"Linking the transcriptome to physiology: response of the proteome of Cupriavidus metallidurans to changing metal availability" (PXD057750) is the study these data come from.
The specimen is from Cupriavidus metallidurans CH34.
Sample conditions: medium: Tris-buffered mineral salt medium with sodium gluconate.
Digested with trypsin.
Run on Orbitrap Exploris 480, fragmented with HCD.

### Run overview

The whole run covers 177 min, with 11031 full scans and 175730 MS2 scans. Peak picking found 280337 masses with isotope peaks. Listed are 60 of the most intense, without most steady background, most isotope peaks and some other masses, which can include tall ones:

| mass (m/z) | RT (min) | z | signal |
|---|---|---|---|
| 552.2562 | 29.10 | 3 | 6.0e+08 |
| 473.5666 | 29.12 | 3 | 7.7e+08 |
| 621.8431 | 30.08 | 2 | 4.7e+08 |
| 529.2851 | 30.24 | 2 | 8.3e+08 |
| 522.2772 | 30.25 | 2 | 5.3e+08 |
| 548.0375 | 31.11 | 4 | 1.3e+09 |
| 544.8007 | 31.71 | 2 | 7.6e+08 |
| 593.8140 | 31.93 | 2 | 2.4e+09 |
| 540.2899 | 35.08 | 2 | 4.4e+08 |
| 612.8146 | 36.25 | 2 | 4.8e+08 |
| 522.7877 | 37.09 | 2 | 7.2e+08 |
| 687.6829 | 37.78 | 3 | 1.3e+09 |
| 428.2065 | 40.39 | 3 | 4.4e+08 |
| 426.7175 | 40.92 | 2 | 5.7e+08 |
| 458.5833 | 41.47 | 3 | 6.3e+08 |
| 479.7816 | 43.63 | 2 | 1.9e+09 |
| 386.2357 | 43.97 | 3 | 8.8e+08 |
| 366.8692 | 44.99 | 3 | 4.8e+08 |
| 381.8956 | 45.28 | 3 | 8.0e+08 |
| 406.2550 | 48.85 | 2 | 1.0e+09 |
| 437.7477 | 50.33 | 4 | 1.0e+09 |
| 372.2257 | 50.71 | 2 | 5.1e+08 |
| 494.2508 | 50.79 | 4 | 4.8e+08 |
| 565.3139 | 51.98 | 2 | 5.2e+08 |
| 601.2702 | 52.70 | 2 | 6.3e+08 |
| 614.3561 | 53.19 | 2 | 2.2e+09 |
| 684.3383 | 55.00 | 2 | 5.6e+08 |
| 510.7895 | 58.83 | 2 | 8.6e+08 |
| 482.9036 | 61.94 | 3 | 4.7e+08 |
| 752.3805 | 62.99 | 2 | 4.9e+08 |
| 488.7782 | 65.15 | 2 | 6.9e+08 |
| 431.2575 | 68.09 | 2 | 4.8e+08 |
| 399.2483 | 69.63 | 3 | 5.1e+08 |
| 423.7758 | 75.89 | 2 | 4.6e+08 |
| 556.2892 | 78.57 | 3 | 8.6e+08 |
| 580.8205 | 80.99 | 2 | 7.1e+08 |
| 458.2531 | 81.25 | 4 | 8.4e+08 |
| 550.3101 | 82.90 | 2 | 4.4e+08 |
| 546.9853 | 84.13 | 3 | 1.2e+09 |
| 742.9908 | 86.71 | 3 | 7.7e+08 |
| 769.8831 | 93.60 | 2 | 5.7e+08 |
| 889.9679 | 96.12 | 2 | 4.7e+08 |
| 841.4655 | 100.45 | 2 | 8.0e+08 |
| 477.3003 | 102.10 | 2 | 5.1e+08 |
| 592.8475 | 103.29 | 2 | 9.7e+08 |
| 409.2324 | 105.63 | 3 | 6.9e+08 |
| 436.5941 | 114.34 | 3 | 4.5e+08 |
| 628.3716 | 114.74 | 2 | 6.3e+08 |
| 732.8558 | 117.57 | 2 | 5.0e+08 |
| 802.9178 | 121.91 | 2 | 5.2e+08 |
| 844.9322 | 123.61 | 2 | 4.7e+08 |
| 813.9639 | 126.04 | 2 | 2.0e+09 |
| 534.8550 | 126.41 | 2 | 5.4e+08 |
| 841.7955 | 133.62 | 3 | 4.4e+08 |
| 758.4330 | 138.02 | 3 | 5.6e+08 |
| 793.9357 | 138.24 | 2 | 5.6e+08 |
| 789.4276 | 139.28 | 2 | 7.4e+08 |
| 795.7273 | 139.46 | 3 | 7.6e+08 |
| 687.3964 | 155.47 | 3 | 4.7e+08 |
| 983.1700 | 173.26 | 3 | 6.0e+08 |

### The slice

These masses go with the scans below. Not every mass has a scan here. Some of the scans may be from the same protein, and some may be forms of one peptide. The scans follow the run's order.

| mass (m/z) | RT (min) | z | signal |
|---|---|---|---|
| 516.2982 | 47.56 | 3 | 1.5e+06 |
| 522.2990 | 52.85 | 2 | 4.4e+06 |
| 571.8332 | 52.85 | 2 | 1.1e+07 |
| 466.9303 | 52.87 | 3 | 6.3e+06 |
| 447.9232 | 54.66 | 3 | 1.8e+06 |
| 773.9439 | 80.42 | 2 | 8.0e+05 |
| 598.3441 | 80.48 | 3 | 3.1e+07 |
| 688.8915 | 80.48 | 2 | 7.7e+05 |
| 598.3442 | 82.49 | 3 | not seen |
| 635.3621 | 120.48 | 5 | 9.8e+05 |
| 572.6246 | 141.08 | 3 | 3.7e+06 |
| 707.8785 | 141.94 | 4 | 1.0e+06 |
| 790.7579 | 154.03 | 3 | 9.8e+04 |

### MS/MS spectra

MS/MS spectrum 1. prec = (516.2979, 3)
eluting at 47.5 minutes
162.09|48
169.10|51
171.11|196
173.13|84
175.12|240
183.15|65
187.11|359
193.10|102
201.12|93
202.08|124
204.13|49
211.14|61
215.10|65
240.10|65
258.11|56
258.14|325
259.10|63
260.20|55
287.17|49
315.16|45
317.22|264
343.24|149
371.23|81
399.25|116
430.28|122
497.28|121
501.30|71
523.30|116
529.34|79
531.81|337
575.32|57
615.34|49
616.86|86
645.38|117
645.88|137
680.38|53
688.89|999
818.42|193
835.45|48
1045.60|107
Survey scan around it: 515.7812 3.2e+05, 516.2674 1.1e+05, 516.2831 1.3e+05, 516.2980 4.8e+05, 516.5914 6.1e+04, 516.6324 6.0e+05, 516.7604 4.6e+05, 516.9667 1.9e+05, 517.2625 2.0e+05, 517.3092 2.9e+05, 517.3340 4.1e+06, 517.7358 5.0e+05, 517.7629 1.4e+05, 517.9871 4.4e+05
Labelled peaks: 175.12 = y1, 497.28 = y4, 531.81 = y9(2+), 616.86 = y11(2+), 645.38 = y12(2+), 688.89 = y13(2+), 171.11 = b2, 258.14 = b3, 315.16 = b4, 835.45 = y7-NH3, 1045.60 = y9-NH3, 523.30 = y9-NH3(2+), 680.38 = y13-NH3(2+), 287.17 = a4, 169.10 = internal VS-H2O, 183.15 = internal LP-CO, 187.11 = internal VS, 202.08 = internal SGG, 211.14 = internal LP, 645.88 = y12(2+)+i
Potential peptides:
1. AVSGGLPLAQRPPQR, probability 90%

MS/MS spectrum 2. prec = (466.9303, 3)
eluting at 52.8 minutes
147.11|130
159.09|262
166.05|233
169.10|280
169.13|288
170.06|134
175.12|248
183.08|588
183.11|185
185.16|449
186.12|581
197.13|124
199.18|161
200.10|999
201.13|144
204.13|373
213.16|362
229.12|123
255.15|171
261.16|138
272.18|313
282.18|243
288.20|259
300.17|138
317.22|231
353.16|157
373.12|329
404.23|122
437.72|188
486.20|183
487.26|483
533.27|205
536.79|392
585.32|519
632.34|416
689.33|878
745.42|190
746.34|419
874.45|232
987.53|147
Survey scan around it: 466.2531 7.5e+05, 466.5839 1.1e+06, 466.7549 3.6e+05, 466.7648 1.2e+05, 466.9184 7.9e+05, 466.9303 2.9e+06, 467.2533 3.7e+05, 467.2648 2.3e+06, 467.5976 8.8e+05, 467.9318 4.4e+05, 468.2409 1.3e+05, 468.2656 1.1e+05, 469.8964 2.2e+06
Labelled peaks: 147.11 = y1, 204.13 = y2, 317.22 = y3, 689.33 = y6, 874.45 = y7, 437.72 = y7(2+), 987.53 = y8, 200.10 = b2, 186.12 = y2-H2O, 183.08 = b2-NH3, 533.27 = b9-NH3(2+), 373.12 = internal PC[Carbamidomethyl]D, 486.20 = internal PC[Carbamidomethyl]DI
Potential peptides:
1. AQVLLK[Carbamidomethyl]PC[Carbamidomethyl]DIGK, probability 75%
2. other, probability 25%

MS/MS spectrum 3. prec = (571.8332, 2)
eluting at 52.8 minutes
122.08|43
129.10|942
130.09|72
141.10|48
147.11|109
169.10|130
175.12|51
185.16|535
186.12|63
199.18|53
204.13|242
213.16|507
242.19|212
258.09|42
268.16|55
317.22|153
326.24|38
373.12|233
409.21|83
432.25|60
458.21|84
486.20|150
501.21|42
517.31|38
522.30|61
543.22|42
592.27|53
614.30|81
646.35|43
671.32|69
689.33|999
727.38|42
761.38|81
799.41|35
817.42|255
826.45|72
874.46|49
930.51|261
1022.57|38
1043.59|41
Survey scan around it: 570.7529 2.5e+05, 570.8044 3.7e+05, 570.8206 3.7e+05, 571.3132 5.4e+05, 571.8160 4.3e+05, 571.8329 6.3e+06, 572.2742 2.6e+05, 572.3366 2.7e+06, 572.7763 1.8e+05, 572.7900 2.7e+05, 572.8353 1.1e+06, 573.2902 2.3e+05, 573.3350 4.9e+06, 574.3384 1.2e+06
Labelled peaks: 147.11 = y1, 204.13 = y2, 317.22 = y3, 432.25 = y4, 592.27 = y5, 689.33 = y6, 817.42 = y7, 409.21 = y7(2+), 930.51 = y8, 1043.59 = y9, 522.30 = y9(2+), 213.16 = b2, 326.24 = b3, 826.45 = b7, 129.10 = y1-H2O, 130.09 = y1-NH3, 186.12 = y2-H2O, 671.32 = y6-H2O, 799.41 = y7-H2O, 185.16 = a2, 242.19 = internal LK, 258.09 = internal PC[Carbamidomethyl], 373.12 = internal PC[Carbamidomethyl]D, 486.20 = internal PC[Carbamidomethyl]DI, 501.21 = internal KPC[Carbamidomethyl]D, 543.22 = internal PC[Carbamidomethyl]DIG
Potential peptides:
1. VLLKPC[Carbamidomethyl]DIGK, probability 99%

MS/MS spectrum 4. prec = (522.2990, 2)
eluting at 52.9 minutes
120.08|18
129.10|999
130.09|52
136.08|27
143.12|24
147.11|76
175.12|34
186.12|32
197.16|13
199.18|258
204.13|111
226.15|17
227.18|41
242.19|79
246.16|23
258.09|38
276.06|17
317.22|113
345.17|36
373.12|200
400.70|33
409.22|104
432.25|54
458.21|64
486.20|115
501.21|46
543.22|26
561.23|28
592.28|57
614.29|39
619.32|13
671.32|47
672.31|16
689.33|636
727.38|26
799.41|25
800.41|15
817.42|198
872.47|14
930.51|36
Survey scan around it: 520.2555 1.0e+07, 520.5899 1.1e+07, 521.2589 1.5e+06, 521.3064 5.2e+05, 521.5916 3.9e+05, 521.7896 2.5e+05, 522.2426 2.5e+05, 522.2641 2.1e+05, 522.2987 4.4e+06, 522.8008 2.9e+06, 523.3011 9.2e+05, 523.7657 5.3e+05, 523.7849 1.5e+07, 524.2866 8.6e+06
Against scan 3, the neutral mass is about 99.07 Da lighter. The two peak together, so the shorter may have broken off the longer in the ion source. The peaks in common include scan 3's y2, y3, y4, y5, y6, y7, y7(2+) and y8. Moved by the same mass: that scan's b3 to 227.18 (b2 here), b7 to 727.38 (b6 here).
Labelled peaks: 147.11 = y1, 204.13 = y2, 317.22 = y3, 432.25 = y4, 592.28 = y5, 689.33 = y6, 345.17 = y6(2+), 817.42 = y7, 409.22 = y7(2+), 930.51 = y8, 227.18 = b2, 727.38 = b6, 129.10 = y1-H2O, 130.09 = y1-NH3, 186.12 = y2-H2O, 671.32 = y6-H2O, 799.41 = y7-H2O, 400.70 = y7-NH3(2+), 199.18 = a2, 226.15 = internal KP, 242.19 = internal LK, 258.09 = internal PC[Carbamidomethyl], 276.06 = internal C[Carbamidomethyl]D, 373.12 = internal PC[Carbamidomethyl]D, 486.20 = internal PC[Carbamidomethyl]DI, 501.21 = internal KPC[Carbamidomethyl]D, 543.22 = internal PC[Carbamidomethyl]DIG
Potential peptides:
1. LLKPC[Carbamidomethyl]DIGK, probability 99%

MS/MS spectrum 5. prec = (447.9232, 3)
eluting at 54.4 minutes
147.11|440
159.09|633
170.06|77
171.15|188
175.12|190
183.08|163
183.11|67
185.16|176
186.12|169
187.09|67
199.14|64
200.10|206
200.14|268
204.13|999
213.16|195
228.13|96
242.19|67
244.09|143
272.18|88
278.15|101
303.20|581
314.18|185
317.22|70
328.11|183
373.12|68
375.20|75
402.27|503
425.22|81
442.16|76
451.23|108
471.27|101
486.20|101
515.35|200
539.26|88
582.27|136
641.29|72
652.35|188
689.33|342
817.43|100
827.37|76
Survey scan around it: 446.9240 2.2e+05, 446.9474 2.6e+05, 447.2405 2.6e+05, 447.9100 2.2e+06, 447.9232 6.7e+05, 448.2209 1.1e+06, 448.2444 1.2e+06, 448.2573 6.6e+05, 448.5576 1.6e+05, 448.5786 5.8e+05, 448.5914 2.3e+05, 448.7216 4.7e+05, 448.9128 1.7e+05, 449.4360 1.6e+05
Compared with scan 3, this peptide measures about 199.10 Da heavier. The peaks in common include scan 3's y1, y2, y3, y6 and y7.
Labelled peaks: 147.11 = y1, 204.13 = y2, 317.22 = y3, 689.33 = y6, 817.43 = y7, 200.10 = b2, 186.12 = y2-H2O, 183.08 = b2-NH3, 373.12 = internal PC[Carbamidomethyl]D, 486.20 = internal PC[Carbamidomethyl]DI
Potential peptides:
1. AQVLLKPC[Carbamidomethyl]DIGK, probability 99%

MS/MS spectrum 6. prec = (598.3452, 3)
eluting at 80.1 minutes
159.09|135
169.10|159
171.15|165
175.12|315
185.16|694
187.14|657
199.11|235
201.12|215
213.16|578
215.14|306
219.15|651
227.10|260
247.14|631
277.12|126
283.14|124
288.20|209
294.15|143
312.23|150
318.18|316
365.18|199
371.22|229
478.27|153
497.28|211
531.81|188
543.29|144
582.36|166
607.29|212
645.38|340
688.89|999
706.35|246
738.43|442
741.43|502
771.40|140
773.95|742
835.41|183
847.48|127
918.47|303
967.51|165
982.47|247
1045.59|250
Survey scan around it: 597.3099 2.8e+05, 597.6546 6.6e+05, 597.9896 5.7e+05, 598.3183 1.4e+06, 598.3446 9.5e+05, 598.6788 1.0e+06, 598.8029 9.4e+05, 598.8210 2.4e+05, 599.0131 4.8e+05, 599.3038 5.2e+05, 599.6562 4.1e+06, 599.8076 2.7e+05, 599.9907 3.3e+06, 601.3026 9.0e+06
Against scan 1, the neutral mass is about 246.14 Da heavier. The peaks in common include scan 1's y1, y4, y9(2+), y12(2+) and y13(2+).
Labelled peaks: 175.12 = y1, 497.28 = y4, 531.81 = y9(2+), 645.38 = y12(2+), 688.89 = y13(2+), 738.43 = y14(2+), 773.95 = y15(2+), 847.48 = y16(2+), 247.14 = b2, 318.18 = b3, 1045.59 = y9-NH3, 543.29 = b6-H2O, 219.15 = a2
Potential peptides:
1. VFAVSGGLPLAQRPPQR, probability 99%

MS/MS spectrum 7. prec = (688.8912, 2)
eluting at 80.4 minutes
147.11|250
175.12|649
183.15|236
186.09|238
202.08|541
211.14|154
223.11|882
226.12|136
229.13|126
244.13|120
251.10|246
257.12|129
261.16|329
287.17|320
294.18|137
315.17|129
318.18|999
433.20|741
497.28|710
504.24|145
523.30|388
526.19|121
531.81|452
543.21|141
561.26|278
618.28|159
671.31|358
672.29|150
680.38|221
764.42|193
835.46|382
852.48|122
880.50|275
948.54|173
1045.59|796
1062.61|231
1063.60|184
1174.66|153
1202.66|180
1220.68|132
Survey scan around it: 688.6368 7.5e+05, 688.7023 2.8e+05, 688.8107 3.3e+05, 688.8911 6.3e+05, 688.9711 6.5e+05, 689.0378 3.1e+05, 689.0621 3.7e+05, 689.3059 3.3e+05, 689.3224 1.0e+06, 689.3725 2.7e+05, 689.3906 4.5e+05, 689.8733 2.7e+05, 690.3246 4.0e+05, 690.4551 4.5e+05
Relative to scan 1, this peptide measures about 170.10 Da lighter. Shared peaks include scan 1's y1, y4 and y9(2+).
Labelled peaks: 175.12 = y1, 497.28 = y4, 852.48 = y7, 1062.61 = y9, 531.81 = y9(2+), 202.08 = b3, 315.17 = b4, 880.50 = b9, 1202.66 = b12, 764.42 = y6-NH3, 835.46 = y7-NH3, 948.54 = y8-NH3, 1045.59 = y9-NH3, 523.30 = y9-NH3(2+), 287.17 = a4, 1174.66 = a12, 680.38 = parent-NH3(2+), 183.15 = internal LP-CO, 211.14 = internal LP, 226.12 = internal PQ
Potential peptides:
1. SGGLPLAQRPPQR, probability 90%

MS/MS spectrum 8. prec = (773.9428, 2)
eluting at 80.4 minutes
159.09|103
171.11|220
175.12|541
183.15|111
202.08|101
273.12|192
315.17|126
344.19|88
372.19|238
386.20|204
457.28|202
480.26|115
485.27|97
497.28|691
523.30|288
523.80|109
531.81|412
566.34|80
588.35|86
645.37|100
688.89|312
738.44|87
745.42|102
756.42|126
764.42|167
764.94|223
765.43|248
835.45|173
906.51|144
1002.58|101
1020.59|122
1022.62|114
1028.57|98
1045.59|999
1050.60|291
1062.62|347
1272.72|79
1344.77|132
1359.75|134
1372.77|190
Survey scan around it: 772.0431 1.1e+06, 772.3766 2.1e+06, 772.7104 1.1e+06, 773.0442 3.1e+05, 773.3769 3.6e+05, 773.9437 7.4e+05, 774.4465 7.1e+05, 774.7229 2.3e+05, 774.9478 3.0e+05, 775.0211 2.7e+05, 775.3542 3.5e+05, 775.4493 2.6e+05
The same neutral mass as scan 1, in a different charge state, but 33 min later. The peaks in common include scan 1's b2, b4, y1, y4, y9(2+), y12(2+) and y13(2+).
Labelled peaks: 175.12 = y1, 497.28 = y4, 1062.62 = y9, 531.81 = y9(2+), 588.35 = y10(2+), 645.37 = y12(2+), 688.89 = y13(2+), 171.11 = b2, 315.17 = b4, 372.19 = b5, 485.27 = b6, 1050.60 = b11, 1372.77 = b14, 480.26 = y4-NH3, 764.42 = y6-NH3, 835.45 = y7-NH3, 1045.59 = y9-NH3, 523.30 = y9-NH3(2+), 1272.72 = y12-NH3, 1359.75 = y13-NH3, 344.19 = a5, 457.28 = a6, 1022.62 = a11, 1344.77 = a14, 764.94 = parent-H2O(2+), 765.43 = parent-NH3(2+), 202.08 = internal SGG, 566.34 = internal PLAQR
Potential peptides:
1. AVSGGLPLAQRPPQR, probability 99%

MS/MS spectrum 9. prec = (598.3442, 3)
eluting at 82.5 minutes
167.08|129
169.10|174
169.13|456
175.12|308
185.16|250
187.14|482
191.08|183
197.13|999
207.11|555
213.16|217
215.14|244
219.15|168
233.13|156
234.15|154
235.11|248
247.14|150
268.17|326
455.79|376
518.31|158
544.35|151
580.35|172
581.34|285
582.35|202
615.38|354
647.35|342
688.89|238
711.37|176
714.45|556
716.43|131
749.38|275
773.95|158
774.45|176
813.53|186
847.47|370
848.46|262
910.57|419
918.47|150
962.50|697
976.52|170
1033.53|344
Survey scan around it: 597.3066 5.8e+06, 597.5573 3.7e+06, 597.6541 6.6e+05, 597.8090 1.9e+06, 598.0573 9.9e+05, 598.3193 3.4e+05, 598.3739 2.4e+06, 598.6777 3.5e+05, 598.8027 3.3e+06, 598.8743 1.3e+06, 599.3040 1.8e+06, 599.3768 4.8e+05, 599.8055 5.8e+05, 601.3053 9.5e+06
Same precursor as scan 6, but 2 min later. Shared peaks include scan 6's b2, y1, y13(2+), y15(2+) and y16(2+).
Labelled peaks: 175.12 = y1, 688.89 = y13(2+), 773.95 = y15(2+), 847.47 = y16(2+), 247.14 = b2, 219.15 = a2, 774.45 = y15(2+)+i
Potential peptides:
1. VFAVSGGLPLAQRPPQR, probability 90%

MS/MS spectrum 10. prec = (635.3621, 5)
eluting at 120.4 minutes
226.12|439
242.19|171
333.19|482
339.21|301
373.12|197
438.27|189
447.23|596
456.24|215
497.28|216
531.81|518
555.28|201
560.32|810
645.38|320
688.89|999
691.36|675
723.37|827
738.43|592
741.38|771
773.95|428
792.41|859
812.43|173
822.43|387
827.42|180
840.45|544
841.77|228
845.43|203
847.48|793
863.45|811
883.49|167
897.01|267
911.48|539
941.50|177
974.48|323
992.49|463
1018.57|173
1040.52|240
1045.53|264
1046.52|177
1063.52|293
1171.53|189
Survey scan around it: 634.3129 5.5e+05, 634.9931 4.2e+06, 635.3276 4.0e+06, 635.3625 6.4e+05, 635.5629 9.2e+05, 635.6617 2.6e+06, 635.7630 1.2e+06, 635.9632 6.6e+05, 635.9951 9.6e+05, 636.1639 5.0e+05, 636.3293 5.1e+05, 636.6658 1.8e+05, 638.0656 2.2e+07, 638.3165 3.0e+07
Labelled peaks: 497.28 = y4, 531.81 = y9(2+), 645.38 = y12(2+), 688.89 = y13(2+), 738.43 = y14(2+), 773.95 = y15(2+), 847.48 = y16(2+), 897.01 = y17(2+), 883.49 = y24(3+), 373.12 = internal PC[Carbamidomethyl]D
Potential peptides:
1. AQVLLK[Carbamidomethyl]PC[Carbamidomethyl]DIGKVFAVSGGLPLAQRPPQR, probability 20%
2. AQVLLKPC[Carbamidomethyl]DIGK[Carbamidomethyl]VFAVSGGLPLAQRPPQR, probability 15%
3. other, probability 65%

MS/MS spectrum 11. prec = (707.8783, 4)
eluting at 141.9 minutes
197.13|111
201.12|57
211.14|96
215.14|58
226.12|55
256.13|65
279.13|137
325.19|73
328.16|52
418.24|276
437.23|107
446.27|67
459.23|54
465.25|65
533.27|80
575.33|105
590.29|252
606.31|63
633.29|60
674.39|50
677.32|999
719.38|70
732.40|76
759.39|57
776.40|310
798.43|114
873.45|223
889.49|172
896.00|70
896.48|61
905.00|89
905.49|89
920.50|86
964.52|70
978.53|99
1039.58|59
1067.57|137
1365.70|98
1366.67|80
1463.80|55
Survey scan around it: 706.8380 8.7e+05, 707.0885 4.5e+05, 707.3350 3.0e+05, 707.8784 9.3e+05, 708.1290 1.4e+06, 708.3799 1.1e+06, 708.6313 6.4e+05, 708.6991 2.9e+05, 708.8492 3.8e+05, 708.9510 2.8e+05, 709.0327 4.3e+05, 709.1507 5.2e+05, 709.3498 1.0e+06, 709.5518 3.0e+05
Labelled peaks: 418.24 = y4, 533.27 = y5, 590.29 = y6, 677.32 = y7, 873.45 = y9, 437.23 = y9(2+), 1365.70 = y13, 459.23 = b3, 606.31 = b4, 719.38 = b5, 776.40 = b6, 889.49 = b7, 1463.80 = b12, 732.40 = b12(2+), 905.00 = b15(2+), 978.53 = b16(2+), 759.39 = b6-NH3, 896.00 = b15-H2O(2+), 896.48 = b15-NH3(2+), 1067.57 = b18-H2O(2+), 197.13 = internal PV, 211.14 = internal IP, 325.19 = internal PLN, 575.33 = internal PLNLH
Potential peptides:
1. WSK[Carbamidomethyl]FLGIPLNLHPTFFPVSGDTAAR, probability 40%
2. [Carbamidomethyl]-WSKFLGIPLNLHPTFFPVSGDTAAR, probability 35%
3. other, probability 25%

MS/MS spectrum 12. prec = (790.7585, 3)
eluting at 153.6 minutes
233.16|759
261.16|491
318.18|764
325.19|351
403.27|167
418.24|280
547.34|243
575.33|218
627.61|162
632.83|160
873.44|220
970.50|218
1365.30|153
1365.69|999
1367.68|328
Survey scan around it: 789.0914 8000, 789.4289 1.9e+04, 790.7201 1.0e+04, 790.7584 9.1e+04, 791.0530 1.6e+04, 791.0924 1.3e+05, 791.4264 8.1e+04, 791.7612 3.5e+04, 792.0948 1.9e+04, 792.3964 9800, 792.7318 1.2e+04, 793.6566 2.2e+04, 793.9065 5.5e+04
Labelled peaks: 418.24 = y4, 873.44 = y9, 1365.69 = y13, 970.50 = y18(2+), 261.16 = b2, 318.18 = b3, 233.16 = a2, 325.19 = internal PLN, 575.33 = internal PLNLH
Potential peptides:
1. FLGIPLNLHPTFFPVSGDTAAR, probability 90%

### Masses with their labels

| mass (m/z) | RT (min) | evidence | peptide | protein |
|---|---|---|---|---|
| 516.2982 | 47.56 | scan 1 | AVSGGLPLAQRPPQR | 2-hydroxychromene-2-carboxylate isomerase (Q1LJ35) |
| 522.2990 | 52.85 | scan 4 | LLKPC[Carbamidomethyl]DIGK | 2-hydroxychromene-2-carboxylate isomerase (Q1LJ35) |
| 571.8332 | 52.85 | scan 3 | VLLKPC[Carbamidomethyl]DIGK | 2-hydroxychromene-2-carboxylate isomerase (Q1LJ35) |
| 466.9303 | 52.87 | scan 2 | AQVLLK[Carbamidomethyl]PC[Carbamidomethyl]DIGK (uncertain) | 2-hydroxychromene-2-carboxylate isomerase (Q1LJ35), if the peptide is right |
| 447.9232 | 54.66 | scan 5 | AQVLLKPC[Carbamidomethyl]DIGK | 2-hydroxychromene-2-carboxylate isomerase (Q1LJ35) |
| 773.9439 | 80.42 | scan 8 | AVSGGLPLAQRPPQR | 2-hydroxychromene-2-carboxylate isomerase (Q1LJ35) |
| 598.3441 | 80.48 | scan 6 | VFAVSGGLPLAQRPPQR | 2-hydroxychromene-2-carboxylate isomerase (Q1LJ35) |
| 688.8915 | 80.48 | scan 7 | SGGLPLAQRPPQR | 2-hydroxychromene-2-carboxylate isomerase (Q1LJ35) |
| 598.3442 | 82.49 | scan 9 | VFAVSGGLPLAQRPPQR | 2-hydroxychromene-2-carboxylate isomerase (Q1LJ35) |
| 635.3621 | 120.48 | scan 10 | AQVLLK[Carbamidomethyl]PC[Carbamidomethyl]DIGKVFAVSGGLPLAQRPPQR (only a guess) | 2-hydroxychromene-2-carboxylate isomerase (Q1LJ35), if the peptide is right |
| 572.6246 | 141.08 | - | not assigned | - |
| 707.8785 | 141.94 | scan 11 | WSK[Carbamidomethyl]FLGIPLNLHPTFFPVSGDTAAR (only a guess) | 2-hydroxychromene-2-carboxylate isomerase (Q1LJ35), if the peptide is right |
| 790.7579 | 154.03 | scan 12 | FLGIPLNLHPTFFPVSGDTAAR | 2-hydroxychromene-2-carboxylate isomerase (Q1LJ35) |

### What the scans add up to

- Scans 1, 3, 4, 5, 6, 7, 8, 9 and 12: 7 peptides of 2-hydroxychromene-2-carboxylate isomerase (Rmet_2968, Q1LJ35). These scans cover residues 32-60 and 74-95 of its 201 residues. Scans 2, 10 and 11 may belong here too.